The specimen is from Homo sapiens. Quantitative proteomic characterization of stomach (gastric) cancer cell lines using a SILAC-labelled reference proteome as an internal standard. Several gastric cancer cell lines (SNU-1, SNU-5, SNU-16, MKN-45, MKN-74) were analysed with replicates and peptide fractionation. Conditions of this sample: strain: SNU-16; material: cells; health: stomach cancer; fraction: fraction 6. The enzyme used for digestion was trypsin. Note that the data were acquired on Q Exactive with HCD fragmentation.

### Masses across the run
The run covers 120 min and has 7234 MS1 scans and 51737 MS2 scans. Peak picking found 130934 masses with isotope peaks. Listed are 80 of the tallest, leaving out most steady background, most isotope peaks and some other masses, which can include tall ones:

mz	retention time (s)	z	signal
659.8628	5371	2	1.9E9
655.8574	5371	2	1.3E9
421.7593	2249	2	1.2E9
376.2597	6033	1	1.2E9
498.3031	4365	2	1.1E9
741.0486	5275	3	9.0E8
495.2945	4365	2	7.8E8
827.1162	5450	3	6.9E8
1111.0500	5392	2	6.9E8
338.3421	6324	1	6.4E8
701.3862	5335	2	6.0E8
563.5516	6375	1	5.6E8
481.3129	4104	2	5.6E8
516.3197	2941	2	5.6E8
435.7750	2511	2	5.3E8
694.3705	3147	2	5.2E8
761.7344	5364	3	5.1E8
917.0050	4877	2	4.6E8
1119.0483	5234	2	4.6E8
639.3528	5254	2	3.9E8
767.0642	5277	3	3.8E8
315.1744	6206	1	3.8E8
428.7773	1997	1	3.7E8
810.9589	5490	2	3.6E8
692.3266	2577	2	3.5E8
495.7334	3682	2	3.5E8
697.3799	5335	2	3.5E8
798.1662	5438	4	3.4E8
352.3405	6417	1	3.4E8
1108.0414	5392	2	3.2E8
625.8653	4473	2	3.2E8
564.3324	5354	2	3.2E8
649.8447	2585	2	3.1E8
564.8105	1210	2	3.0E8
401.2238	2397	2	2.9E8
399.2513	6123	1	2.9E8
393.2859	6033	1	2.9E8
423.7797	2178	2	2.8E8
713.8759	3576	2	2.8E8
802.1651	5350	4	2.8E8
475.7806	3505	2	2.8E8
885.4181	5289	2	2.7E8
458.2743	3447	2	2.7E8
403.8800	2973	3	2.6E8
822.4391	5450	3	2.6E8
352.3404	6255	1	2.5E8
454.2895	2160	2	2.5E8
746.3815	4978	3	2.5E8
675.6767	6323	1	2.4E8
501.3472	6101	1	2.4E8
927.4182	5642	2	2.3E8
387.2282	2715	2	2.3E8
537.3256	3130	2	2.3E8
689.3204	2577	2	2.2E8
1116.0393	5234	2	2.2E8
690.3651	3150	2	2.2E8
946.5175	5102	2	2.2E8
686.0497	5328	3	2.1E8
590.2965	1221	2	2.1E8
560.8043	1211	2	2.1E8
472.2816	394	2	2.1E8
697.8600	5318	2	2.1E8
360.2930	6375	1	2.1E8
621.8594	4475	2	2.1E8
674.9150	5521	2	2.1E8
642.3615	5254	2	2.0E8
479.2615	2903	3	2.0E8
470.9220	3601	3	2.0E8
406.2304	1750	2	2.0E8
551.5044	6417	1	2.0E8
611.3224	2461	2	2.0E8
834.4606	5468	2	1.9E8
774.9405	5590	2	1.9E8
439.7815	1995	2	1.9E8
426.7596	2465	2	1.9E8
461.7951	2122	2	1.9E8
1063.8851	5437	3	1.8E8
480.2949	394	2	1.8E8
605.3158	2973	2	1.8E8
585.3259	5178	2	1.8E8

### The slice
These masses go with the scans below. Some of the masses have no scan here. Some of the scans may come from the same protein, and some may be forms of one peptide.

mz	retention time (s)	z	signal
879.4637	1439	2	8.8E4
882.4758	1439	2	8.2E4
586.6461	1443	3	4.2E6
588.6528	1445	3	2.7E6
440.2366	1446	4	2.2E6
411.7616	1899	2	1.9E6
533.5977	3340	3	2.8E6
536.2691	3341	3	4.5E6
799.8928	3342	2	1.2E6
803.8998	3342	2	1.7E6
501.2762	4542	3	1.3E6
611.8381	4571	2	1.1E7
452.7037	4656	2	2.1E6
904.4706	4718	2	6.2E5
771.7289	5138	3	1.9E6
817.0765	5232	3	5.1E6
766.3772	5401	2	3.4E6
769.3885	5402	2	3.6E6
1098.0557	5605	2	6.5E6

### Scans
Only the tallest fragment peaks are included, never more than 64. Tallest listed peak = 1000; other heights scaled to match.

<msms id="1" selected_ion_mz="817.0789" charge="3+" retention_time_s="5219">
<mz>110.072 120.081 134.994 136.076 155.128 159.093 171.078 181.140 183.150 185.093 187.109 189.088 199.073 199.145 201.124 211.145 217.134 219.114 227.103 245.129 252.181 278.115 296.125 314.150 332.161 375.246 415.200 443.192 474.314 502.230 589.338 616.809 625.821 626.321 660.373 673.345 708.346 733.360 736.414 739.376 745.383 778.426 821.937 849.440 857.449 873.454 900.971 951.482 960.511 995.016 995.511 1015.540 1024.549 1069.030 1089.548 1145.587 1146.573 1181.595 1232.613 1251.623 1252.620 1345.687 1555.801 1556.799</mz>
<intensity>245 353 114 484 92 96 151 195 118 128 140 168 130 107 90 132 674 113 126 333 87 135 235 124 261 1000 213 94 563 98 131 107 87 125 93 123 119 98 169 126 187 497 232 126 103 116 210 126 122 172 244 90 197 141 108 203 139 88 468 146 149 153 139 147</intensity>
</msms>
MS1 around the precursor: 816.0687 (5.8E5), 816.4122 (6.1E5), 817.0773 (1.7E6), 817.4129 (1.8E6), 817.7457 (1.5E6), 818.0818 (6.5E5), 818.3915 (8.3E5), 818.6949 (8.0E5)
Interpretation: ESPFSTSASPLLSGSQHFDVPPR[Label:13C(6)]
Estimated confidence: 0.99
Assigned peaks: 181.14 (y1); 375.25 (y3); 474.31 (y4); 589.34 (y5); 736.41 (y6); 873.45 (y7); 1145.59 (y10); 1232.61 (y11); 616.81 (y11++); 1345.69 (y12); 673.35 (y12++); 1555.80 (y14); 778.43 (y14++); 821.94 (y15++); 857.45 (y16++); 900.97 (y17++); 951.48 (y18++); 995.02 (y19++); 199.07 (b2-H2O); 296.13 (b3-H2O); 443.19 (b4-H2O); 189.09 (a2); 183.15 (PL-CO internal); 185.09 (SP internal); 201.12 (LS internal); 211.15 (PL internal); 217.13 (PF-CO internal); 245.13 (PF internal); 314.15 (SPF-H2O internal); 332.16 (SPF internal); 110.07 (imm. H); 120.08 (imm. F); 995.51 (y19++ isotope); 1556.80 (y14 isotope)

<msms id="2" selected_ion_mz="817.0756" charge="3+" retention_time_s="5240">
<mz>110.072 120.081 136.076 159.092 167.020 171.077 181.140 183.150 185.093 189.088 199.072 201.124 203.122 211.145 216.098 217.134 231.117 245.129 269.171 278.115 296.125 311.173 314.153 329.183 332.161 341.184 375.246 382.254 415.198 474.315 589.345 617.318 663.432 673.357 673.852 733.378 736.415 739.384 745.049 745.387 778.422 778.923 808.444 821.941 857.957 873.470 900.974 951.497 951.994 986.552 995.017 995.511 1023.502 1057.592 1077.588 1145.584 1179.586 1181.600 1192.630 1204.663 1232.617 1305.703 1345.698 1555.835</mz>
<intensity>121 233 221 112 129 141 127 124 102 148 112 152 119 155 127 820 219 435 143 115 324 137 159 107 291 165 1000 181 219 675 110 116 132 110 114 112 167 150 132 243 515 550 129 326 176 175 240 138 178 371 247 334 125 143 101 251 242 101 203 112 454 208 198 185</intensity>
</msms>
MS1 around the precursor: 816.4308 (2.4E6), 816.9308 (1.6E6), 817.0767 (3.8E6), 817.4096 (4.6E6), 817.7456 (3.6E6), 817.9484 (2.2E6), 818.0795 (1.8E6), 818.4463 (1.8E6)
Same precursor as scan 1 and at about the same time. The peaks in common include scan 1's y12, y12++, y14, y14++, y15++, y17++, y18++ and y19++.
Interpretation: ESPFSTSASPLLSGSQHFDVPPR[Label:13C(6)]
Estimated confidence: 0.99
Assigned peaks: 181.14 (y1); 375.25 (y3); 474.32 (y4); 589.35 (y5); 736.42 (y6); 873.47 (y7); 1145.58 (y10); 1232.62 (y11); 1345.70 (y12); 673.36 (y12++); 1555.84 (y14); 778.42 (y14++); 821.94 (y15++); 900.97 (y17++); 951.50 (y18++); 995.02 (y19++); 745.05 (y21+++); 199.07 (b2-H2O); 296.13 (b3-H2O); 189.09 (a2); 183.15 (PL-CO internal); 185.09 (SP internal); 201.12 (LS internal); 211.15 (PL internal); 216.10 (SQ internal); 217.13 (PF-CO internal); 245.13 (PF internal); 314.15 (SPF-H2O internal); 332.16 (SPF internal); 110.07 (imm. H); 120.08 (imm. F); 673.85 (y12++ isotope); 745.39 (y21+++ isotope); 778.92 (y14++ isotope); 951.99 (y18++ isotope); 995.51 (y19++ isotope)

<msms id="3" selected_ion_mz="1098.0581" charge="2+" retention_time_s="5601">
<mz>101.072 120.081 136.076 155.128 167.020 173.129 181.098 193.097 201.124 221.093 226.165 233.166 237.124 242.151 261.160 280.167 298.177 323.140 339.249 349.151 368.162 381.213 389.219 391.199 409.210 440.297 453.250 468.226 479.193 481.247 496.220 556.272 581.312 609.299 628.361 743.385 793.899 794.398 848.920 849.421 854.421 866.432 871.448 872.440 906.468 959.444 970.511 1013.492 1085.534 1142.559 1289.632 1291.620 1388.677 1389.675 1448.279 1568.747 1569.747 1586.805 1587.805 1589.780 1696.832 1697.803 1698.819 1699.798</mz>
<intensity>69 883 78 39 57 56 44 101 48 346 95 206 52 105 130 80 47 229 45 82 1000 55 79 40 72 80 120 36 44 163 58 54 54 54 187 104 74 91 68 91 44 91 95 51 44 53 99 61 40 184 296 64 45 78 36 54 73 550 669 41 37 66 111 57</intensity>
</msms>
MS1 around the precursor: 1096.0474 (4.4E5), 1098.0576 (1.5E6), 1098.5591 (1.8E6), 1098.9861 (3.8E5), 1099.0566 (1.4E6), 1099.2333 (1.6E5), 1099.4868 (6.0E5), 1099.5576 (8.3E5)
Interpretation: GYFIQPTVFGDVQDGMTIAK[Label:13C(6)15N(2)]
Estimated confidence: 0.99
Assigned peaks: 155.13 (y1); 226.17 (y2); 339.25 (y3); 440.30 (y4); 628.36 (y6); 743.39 (y7); 871.45 (y8); 970.51 (y9); 1085.53 (y10); 1142.56 (y11); 1289.63 (y12); 1388.68 (y13); 1586.81 (y15); 793.90 (y15++); 221.09 (b2); 368.16 (b3); 481.25 (b4); 609.30 (b5); 906.47 (b8); 854.42 (y8-NH3); 1569.75 (y15-NH3); 1696.83 (y16-H2O); 848.92 (y16-H2O++); 849.42 (y16-NH3++); 193.10 (a2); 453.25 (a4); 581.31 (a5); 173.13 (TV-CO internal); 201.12 (TV internal); 233.17 (FI-CO internal); 242.15 (IQ internal); 261.16 (FI internal); 280.17 (PTV-H2O internal); 298.18 (PTV internal); 389.22 (FIQ internal); 101.07 (imm. Q); 120.08 (imm. F); 136.08 (imm. Y); 794.40 (y15++ isotope); 1587.81 (y15 isotope)

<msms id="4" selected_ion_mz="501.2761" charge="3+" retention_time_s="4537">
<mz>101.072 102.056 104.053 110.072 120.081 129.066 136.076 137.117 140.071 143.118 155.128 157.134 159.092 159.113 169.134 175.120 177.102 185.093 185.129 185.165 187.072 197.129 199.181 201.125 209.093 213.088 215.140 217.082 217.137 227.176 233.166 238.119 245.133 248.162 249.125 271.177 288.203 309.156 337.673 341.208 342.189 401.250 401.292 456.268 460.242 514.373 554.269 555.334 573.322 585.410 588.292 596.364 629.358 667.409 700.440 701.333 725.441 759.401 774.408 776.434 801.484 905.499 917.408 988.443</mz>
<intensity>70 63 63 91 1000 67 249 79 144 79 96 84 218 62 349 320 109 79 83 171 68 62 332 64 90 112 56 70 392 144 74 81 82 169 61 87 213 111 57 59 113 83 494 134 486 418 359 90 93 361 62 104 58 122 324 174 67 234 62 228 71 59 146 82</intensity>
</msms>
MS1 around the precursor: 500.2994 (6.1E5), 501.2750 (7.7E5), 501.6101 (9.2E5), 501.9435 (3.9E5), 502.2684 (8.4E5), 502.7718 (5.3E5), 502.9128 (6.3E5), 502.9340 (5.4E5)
Interpretation: GQRPDFTDAIILR
Estimated confidence: 0.99
Assigned peaks: 175.12 (y1); 288.20 (y2); 401.29 (y3); 514.37 (y4); 585.41 (y5); 700.44 (y6); 801.48 (y7); 401.25 (y7++); 342.19 (b3); 554.27 (b5); 701.33 (b6); 917.41 (b8); 988.44 (b9); 271.18 (y2-NH3); 157.13 (AI-CO internal); 185.09 (PD-CO internal); 185.13 (AI internal); 187.07 (DA internal); 199.18 (II-CO internal); 213.09 (PD internal); 217.08 (TD internal); 227.18 (II internal); 249.13 (FT internal); 101.07 (imm. Q); 120.08 (imm. F)

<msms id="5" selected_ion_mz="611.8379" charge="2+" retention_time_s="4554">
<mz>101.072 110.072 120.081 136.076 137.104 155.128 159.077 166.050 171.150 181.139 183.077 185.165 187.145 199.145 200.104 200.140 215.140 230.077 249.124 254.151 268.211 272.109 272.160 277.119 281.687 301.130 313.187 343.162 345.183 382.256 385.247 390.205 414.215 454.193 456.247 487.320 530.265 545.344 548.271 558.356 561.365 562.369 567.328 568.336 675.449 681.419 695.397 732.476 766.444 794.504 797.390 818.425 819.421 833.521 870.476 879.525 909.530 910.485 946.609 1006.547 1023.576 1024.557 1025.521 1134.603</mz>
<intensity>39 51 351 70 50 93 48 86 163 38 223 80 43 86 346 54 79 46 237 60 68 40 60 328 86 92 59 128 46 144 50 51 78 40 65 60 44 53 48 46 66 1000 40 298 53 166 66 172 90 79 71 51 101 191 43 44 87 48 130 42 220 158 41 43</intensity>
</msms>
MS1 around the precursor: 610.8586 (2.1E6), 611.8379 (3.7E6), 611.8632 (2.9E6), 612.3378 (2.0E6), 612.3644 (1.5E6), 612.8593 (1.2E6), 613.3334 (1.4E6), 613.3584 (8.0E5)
Interpretation: AQNDLIWNIK[Label:13C(6)15N(2)]
Estimated confidence: 0.99
Assigned peaks: 155.13 (y1); 268.21 (y2); 382.26 (y3); 568.34 (y4); 681.42 (y5); 794.50 (y6); 909.53 (y7); 1023.58 (y8); 200.10 (b2); 1006.55 (y8-NH3); 1134.60 (y9-NH3); 183.08 (b2-NH3); 343.16 (NDL internal); 414.22 (IWN internal); 456.25 (NDLI internal); 101.07 (imm. Q)

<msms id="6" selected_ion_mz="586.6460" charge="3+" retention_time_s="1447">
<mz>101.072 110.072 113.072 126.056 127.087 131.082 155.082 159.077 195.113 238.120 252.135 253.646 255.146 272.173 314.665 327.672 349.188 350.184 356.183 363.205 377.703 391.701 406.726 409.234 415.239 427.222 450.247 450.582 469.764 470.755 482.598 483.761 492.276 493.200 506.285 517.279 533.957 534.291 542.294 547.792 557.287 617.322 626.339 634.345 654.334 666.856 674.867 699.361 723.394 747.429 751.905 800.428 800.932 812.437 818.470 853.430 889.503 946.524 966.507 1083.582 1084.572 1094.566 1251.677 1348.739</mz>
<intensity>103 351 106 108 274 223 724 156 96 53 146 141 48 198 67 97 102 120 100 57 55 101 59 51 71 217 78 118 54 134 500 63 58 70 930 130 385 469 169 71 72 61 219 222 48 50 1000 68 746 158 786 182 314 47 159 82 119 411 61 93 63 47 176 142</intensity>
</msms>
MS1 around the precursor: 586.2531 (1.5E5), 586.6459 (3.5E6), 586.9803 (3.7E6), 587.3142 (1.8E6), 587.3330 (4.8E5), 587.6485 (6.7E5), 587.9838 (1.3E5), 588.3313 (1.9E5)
Interpretation: GTPGPPPAHGAALQPHPR
Estimated confidence: 0.99
Assigned peaks: 272.17 (y2); 409.23 (y3); 506.29 (y4); 253.65 (y4++); 634.35 (y5); 747.43 (y6); 818.47 (y7); 889.50 (y8); 946.52 (y9); 1083.58 (y10); 542.29 (y10++); 1251.68 (y12); 626.34 (y12++); 1348.74 (y13); 674.87 (y13++); 723.39 (y14++); 751.91 (y15++); 800.43 (y16++); 533.96 (y16+++); 159.08 (b2); 255.15 (y2-NH3); 617.32 (y5-NH3); 238.12 (b3-H2O); 131.08 (a2); 127.09 (PG-CO internal); 155.08 (PG internal); 195.11 (PP internal); 252.14 (PGP internal); 349.19 (PGPP internal); 363.21 (PPPA internal); 517.28 (PGPPPA internal); 557.29 (PPPAHG internal); 101.07 (imm. Q); 110.07 (imm. H); 534.29 (y16+++ isotope); 800.93 (y16++ isotope)

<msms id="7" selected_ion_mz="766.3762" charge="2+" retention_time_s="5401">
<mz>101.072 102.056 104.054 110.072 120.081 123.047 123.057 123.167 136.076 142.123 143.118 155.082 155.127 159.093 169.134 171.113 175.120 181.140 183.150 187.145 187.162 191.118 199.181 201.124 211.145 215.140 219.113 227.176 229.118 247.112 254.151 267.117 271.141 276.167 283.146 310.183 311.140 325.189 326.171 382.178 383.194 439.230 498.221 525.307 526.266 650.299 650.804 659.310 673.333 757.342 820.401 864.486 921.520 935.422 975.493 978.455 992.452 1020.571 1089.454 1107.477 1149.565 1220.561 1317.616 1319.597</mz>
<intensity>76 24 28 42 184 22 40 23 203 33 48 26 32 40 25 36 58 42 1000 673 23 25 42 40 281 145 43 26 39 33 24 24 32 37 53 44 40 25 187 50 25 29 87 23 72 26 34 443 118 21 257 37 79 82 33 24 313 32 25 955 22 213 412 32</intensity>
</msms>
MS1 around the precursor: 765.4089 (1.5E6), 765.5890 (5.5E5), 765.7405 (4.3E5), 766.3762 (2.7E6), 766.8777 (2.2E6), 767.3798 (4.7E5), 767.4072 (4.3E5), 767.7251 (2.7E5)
Interpretation: TIPIDGDFFSYTR
Estimated confidence: 0.99
Assigned peaks: 175.12 (y1); 276.17 (y2); 439.23 (y3); 526.27 (y4); 673.33 (y5); 820.40 (y6); 935.42 (y7); 992.45 (y8); 1107.48 (y9); 1220.56 (y10); 1317.62 (y11); 659.31 (y11++); 215.14 (b2); 650.30 (y11-H2O++); 650.80 (y11-NH3++); 187.15 (a2); 183.15 (IP-CO internal); 201.12 (ID-CO internal); 211.15 (IP internal); 229.12 (ID internal); 326.17 (PID internal); 382.18 (FFS internal); 383.19 (PIDG internal); 498.22 (PIDGD internal); 120.08 (imm. F); 136.08 (imm. Y)

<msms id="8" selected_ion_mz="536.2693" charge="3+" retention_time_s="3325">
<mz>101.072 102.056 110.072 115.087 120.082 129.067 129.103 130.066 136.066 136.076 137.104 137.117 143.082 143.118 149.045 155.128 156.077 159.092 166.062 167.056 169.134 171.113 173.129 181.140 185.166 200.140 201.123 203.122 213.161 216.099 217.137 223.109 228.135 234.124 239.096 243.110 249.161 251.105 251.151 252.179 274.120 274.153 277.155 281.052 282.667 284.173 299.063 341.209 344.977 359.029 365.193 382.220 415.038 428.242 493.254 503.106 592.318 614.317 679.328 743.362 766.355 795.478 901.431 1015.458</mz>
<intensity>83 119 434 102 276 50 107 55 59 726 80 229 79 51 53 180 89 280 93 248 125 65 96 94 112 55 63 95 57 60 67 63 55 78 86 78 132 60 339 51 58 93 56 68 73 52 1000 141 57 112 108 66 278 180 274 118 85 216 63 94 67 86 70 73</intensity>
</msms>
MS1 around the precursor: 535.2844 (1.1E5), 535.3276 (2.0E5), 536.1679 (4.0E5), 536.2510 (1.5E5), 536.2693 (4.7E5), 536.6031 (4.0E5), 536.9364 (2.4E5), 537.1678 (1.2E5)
Interpretation: LHNQVNGTEWSWK[Label:13C(6)15N(2)]
Estimated confidence: 0.99
Assigned peaks: 155.13 (y1); 341.21 (y2); 428.24 (y3); 614.32 (y4); 743.36 (y5); 901.43 (y7); 1015.46 (y8); 251.15 (b2); 365.19 (b3); 493.25 (b4); 592.32 (b5); 137.12 (y1-H2O); 101.07 (imm. Q); 102.06 (imm. E); 110.07 (imm. H); 159.09 (imm. W)

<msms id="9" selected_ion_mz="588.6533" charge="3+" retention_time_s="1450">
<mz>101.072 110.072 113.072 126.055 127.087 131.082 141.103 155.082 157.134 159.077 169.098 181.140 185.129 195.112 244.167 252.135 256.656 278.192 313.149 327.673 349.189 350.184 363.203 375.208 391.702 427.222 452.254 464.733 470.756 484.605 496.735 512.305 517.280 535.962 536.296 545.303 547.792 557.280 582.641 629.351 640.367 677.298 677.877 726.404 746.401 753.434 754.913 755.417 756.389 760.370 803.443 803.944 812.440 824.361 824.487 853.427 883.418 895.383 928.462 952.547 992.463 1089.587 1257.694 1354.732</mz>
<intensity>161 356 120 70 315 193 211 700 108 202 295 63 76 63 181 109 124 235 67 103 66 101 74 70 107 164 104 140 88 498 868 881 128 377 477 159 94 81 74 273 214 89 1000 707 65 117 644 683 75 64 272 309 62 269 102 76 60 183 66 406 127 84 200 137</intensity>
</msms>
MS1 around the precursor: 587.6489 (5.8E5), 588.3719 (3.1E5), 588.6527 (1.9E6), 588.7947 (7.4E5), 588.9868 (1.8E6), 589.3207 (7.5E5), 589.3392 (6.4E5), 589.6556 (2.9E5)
Against scan 6, this peptide measures about 6.02 Da heavier. The peaks in common include that scan's b2. Shifted by that mass, divided by the ion's charge: scan 6's y2 to 278.19, y4 to 512.31, y4++ to 256.66, y5 to 640.37, y7 to 824.49.
Interpretation: GTPGPPPAHGAALQPHPR[Label:13C(6)]
Estimated confidence: 0.99
Assigned peaks: 181.14 (y1); 278.19 (y2); 512.31 (y4); 256.66 (y4++); 640.37 (y5); 824.49 (y7); 952.55 (y9); 545.30 (y10++); 1257.69 (y12); 629.35 (y12++); 1354.73 (y13); 677.88 (y13++); 726.40 (y14++); 754.91 (y15++); 803.44 (y16++); 535.96 (y16+++); 159.08 (b2); 313.15 (b4); 746.40 (y15-NH3++); 131.08 (a2); 582.64 (p-H2O+++); 127.09 (PG-CO internal); 141.10 (PA-CO internal); 155.08 (PG internal); 157.13 (AL-CO internal); 169.10 (PA internal); 185.13 (AL internal); 195.11 (PP internal); 252.14 (PGP internal); 349.19 (PGPP internal); 363.20 (PPPA internal); 517.28 (PGPPPA internal); 557.28 (PPPAHG internal); 101.07 (imm. Q); 110.07 (imm. H); 536.30 (y16+++ isotope); 755.42 (y15++ isotope); 803.94 (y16++ isotope)

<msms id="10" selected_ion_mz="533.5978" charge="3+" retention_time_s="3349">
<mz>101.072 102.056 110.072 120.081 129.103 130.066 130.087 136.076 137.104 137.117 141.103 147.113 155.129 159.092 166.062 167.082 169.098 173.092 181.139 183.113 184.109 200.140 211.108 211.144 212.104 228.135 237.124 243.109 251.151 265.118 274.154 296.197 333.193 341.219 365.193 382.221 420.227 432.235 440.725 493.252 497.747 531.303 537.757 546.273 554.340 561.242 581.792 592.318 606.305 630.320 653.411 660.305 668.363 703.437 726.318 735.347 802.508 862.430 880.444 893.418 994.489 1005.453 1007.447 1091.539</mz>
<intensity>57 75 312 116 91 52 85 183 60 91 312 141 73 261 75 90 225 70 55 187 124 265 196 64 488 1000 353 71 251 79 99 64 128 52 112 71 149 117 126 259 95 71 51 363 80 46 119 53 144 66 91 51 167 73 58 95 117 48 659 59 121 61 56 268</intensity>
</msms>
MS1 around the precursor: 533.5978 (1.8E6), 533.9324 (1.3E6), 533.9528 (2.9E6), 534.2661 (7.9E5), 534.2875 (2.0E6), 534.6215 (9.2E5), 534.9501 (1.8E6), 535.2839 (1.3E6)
Compared with scan 8, this peptide measures about 8.01 Da lighter. Recurring here: that scan's b2, b3, b4 and b5. Moved by the same mass: scan 8's y1 to 147.11, y2 to 333.19, y3 to 420.23, y4 to 606.31, y5 to 735.35.
Interpretation: LHNQVNGTEWSWK
Estimated confidence: 0.99
Assigned peaks: 147.11 (y1); 333.19 (y2); 420.23 (y3); 606.31 (y4); 735.35 (y5); 893.42 (y7); 251.15 (b2); 365.19 (b3); 493.25 (b4); 592.32 (b5); 129.10 (y1-H2O); 130.09 (y1-NH3); 101.07 (imm. Q); 102.06 (imm. E); 110.07 (imm. H); 159.09 (imm. W)

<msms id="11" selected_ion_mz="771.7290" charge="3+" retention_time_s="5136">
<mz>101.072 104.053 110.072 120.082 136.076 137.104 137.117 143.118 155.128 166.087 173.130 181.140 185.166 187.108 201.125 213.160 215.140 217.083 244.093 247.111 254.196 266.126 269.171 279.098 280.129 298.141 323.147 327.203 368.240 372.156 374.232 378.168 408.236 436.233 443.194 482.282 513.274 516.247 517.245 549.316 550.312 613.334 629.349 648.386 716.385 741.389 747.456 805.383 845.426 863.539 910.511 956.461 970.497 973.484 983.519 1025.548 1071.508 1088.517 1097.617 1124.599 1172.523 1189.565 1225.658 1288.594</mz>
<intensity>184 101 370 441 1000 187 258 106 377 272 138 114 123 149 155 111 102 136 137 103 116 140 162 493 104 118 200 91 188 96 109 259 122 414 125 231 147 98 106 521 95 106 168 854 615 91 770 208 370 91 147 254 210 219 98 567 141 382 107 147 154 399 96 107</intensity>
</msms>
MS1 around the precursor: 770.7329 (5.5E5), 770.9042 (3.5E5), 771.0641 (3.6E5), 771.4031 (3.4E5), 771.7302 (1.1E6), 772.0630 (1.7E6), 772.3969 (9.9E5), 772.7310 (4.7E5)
Interpretation: GAHGIIVVYDVTDQESFNNVK[Label:13C(6)15N(2)]
Estimated confidence: 0.99
Assigned peaks: 155.13 (y1); 254.20 (y2); 368.24 (y3); 482.28 (y4); 629.35 (y5); 716.39 (y6); 845.43 (y7); 973.48 (y8); 1088.52 (y9); 1189.57 (y10); 266.13 (b3); 323.15 (b4); 436.23 (b5); 549.32 (b6); 648.39 (b7); 747.46 (b8); 374.23 (b8++); 910.51 (b9); 1025.55 (b10); 513.27 (b10++); 1124.60 (b11); 1225.66 (b12); 613.33 (b12++); 137.12 (y1-H2O); 956.46 (y8-NH3); 1172.52 (y10-NH3); 1071.51 (b20-NH3++); 101.07 (a2); 408.24 (a5); 173.13 (VT-CO internal); 185.17 (IV-CO internal); 201.13 (VT internal); 213.16 (IV internal); 217.08 (TD internal); 244.09 (DQ internal); 279.10 (YD internal); 378.17 (VYD internal); 110.07 (imm. H); 120.08 (imm. F); 136.08 (imm. Y)

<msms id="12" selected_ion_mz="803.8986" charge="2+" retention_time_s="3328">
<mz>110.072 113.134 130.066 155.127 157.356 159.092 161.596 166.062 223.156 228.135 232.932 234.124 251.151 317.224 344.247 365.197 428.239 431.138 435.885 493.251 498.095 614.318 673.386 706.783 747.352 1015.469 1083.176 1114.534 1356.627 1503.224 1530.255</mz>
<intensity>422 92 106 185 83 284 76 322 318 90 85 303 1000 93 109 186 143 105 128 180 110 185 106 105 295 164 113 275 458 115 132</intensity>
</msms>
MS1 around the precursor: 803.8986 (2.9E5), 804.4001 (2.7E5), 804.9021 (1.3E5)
The same neutral mass as scan 8, in a different charge state and at about the same time. The peaks in common include scan 8's b2, b3, b4, y1, y3, y4 and y8.
Interpretation: LHNQVNGTEWSWK[Label:13C(6)15N(2)]
Estimated confidence: 0.99
Assigned peaks: 155.13 (y1); 428.24 (y3); 614.32 (y4); 1015.47 (y8); 1114.53 (y9); 1356.63 (y11); 747.35 (y12++); 251.15 (b2); 365.20 (b3); 493.25 (b4); 223.16 (a2); 228.14 (QV internal); 110.07 (imm. H); 159.09 (imm. W)

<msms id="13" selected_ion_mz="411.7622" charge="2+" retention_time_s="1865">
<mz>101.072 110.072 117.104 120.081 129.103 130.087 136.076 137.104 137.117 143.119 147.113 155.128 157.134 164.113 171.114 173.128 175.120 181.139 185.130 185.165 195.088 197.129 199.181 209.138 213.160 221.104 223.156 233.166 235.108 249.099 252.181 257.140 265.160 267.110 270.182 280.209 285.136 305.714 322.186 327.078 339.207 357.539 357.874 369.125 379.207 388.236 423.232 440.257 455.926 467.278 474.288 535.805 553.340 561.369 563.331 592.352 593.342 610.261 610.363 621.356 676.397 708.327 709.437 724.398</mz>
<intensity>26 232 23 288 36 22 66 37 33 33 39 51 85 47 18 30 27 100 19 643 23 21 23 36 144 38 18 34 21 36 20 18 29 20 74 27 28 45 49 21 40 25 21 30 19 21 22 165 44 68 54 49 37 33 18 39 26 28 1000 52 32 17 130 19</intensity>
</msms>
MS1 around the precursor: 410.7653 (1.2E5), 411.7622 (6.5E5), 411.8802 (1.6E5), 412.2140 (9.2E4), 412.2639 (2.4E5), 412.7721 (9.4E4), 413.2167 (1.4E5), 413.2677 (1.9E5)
Interpretation: LVGLTGTR[Label:13C(6)]
Estimated confidence: 0.99
Assigned peaks: 181.14 (y1); 339.21 (y3); 440.26 (y4); 553.34 (y5); 610.36 (y6); 709.44 (y7); 213.16 (b2); 270.18 (b3); 164.11 (y1-NH3); 265.16 (y2-NH3); 322.19 (y3-NH3); 423.23 (y4-NH3); 592.35 (y6-H2O); 593.34 (y6-NH3); 185.17 (a2); 143.12 (GL-CO internal); 171.11 (GL internal)

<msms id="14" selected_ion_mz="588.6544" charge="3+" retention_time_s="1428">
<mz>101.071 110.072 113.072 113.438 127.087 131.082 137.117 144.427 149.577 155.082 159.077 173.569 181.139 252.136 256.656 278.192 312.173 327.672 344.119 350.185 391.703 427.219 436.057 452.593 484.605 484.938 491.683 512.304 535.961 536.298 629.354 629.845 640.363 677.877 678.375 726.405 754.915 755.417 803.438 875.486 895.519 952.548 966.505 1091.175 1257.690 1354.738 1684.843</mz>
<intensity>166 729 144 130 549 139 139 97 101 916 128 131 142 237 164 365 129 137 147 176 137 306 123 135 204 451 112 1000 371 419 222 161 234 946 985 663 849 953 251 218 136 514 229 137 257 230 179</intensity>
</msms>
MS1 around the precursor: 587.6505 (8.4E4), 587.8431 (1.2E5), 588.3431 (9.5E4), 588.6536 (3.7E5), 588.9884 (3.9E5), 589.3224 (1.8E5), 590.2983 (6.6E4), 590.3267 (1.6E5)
Same precursor as scan 9 and at about the same time. Shared peaks include scan 9's y12, y12++, y13, y13++, y14++, y15++, y16++ and y16+++.
Interpretation: GTPGPPPAHGAALQPHPR[Label:13C(6)]
Estimated confidence: 0.99
Assigned peaks: 181.14 (y1); 278.19 (y2); 512.30 (y4); 256.66 (y4++); 640.36 (y5); 895.52 (y8); 952.55 (y9); 1257.69 (y12); 629.35 (y12++); 1354.74 (y13); 677.88 (y13++); 726.41 (y14++); 754.92 (y15++); 803.44 (y16++); 535.96 (y16+++); 159.08 (b2); 312.17 (y5-NH3++); 131.08 (a2); 127.09 (PG-CO internal); 155.08 (PG internal); 252.14 (PGP internal); 101.07 (imm. Q); 110.07 (imm. H); 536.30 (y16+++ isotope); 678.38 (y13++ isotope); 755.42 (y15++ isotope)

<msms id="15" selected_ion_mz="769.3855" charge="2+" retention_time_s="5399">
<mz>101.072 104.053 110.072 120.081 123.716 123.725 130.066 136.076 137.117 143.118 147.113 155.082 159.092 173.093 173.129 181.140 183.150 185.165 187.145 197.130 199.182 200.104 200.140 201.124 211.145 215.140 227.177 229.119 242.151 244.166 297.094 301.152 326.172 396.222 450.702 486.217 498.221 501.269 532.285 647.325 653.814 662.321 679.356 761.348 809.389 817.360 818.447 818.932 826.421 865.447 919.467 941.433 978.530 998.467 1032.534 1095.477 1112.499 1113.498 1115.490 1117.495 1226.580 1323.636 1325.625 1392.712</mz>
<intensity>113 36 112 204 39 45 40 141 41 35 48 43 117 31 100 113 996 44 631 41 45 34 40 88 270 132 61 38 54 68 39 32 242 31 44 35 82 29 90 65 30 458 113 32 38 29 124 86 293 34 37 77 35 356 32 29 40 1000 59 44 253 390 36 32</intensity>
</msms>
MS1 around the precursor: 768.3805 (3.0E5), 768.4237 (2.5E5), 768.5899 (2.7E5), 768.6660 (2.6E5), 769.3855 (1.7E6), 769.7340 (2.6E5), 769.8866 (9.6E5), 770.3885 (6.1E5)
Against scan 7, this peptide measures about 6.02 Da heavier. Shared peaks include that scan's b2. Moved by the same mass: scan 7's y1 to 181.14, y4 to 532.29, y5 to 679.36, y6 to 826.42, y8 to 998.47.
Interpretation: TIPIDGDFFSYTR[Label:13C(6)]
Estimated confidence: 0.99
Assigned peaks: 181.14 (y1); 532.29 (y4); 679.36 (y5); 826.42 (y6); 998.47 (y8); 1113.50 (y9); 1226.58 (y10); 1323.64 (y11); 662.32 (y11++); 215.14 (b2); 809.39 (y6-NH3); 1095.48 (y9-H2O); 653.81 (y11-NH3++); 197.13 (b2-H2O); 187.15 (a2); 183.15 (IP-CO internal); 201.12 (ID-CO internal); 211.15 (IP internal); 229.12 (ID internal); 326.17 (PID internal); 498.22 (PIDGD internal); 120.08 (imm. F); 136.08 (imm. Y)

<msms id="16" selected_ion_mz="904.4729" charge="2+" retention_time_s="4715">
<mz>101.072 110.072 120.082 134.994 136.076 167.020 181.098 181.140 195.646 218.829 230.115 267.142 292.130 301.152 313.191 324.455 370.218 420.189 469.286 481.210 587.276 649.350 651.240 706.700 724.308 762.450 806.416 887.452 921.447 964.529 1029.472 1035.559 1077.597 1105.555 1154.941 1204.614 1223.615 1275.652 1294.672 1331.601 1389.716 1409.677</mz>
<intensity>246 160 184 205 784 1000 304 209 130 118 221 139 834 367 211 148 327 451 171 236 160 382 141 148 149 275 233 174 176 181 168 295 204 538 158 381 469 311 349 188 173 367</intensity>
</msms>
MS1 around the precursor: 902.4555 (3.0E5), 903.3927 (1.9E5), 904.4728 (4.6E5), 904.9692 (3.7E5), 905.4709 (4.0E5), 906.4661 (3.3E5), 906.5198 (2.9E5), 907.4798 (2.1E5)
Interpretation: YQQLAVALDSSYVTNK[Label:13C(6)15N(2)]
Estimated confidence: 0.99
Assigned peaks: 370.22 (y3); 469.29 (y4); 806.42 (y7); 921.45 (y8); 1105.56 (y10); 1204.61 (y11); 1275.65 (y12); 292.13 (b2); 420.19 (b3); 587.28 (b5-NH3); 101.07 (imm. Q); 136.08 (imm. Y)

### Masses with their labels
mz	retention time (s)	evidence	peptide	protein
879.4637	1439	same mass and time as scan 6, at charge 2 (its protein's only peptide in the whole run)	GTPGPPPAHGAALQPHPR	TRIP6 (rests on one peptide)
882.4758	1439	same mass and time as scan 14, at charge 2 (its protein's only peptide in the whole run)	GTPGPPPAHGAALQPHPR[Label:13C(6)]	TRIP6 (rests on one peptide)
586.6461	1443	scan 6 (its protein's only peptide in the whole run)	GTPGPPPAHGAALQPHPR	TRIP6 (rests on one peptide)
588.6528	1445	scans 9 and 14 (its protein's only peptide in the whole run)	GTPGPPPAHGAALQPHPR[Label:13C(6)]	TRIP6 (rests on one peptide)
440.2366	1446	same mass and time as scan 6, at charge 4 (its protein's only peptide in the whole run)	GTPGPPPAHGAALQPHPR	TRIP6 (rests on one peptide)
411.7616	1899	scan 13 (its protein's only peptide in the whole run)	LVGLTGTR[Label:13C(6)]	SCO1 (rests on one peptide)
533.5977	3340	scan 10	LHNQVNGTEWSWK	XPO1
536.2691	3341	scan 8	LHNQVNGTEWSWK[Label:13C(6)15N(2)]	XPO1
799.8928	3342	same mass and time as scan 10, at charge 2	LHNQVNGTEWSWK	XPO1
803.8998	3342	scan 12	LHNQVNGTEWSWK[Label:13C(6)15N(2)]	XPO1
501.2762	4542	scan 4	GQRPDFTDAIILR	DRG2
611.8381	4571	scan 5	AQNDLIWNIK[Label:13C(6)15N(2)]	PARP1
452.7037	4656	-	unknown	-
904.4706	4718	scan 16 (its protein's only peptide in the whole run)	YQQLAVALDSSYVTNK[Label:13C(6)15N(2)]	GOLGA2 (rests on one peptide)
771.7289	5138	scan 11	GAHGIIVVYDVTDQESFNNVK[Label:13C(6)15N(2)]	RAB1A
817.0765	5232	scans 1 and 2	ESPFSTSASPLLSGSQHFDVPPR[Label:13C(6)]	XPO1
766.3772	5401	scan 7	TIPIDGDFFSYTR	ALDH2
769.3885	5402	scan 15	TIPIDGDFFSYTR[Label:13C(6)]	ALDH2
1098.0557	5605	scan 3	GYFIQPTVFGDVQDGMTIAK[Label:13C(6)15N(2)]	ALDH2

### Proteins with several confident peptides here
- Scans 1, 2, 8, 10 and 12: 2 peptides of Exportin-1 (XPO1, O14980). These scans cover residues 383-405 and 480-492 of its 1071 residues.
- Scans 3, 7 and 15: 2 peptides of Aldehyde dehydrogenase, mitochondrial (ALDH2, P05091). These scans cover residues 160-172 and 395-414 of its 517 residues.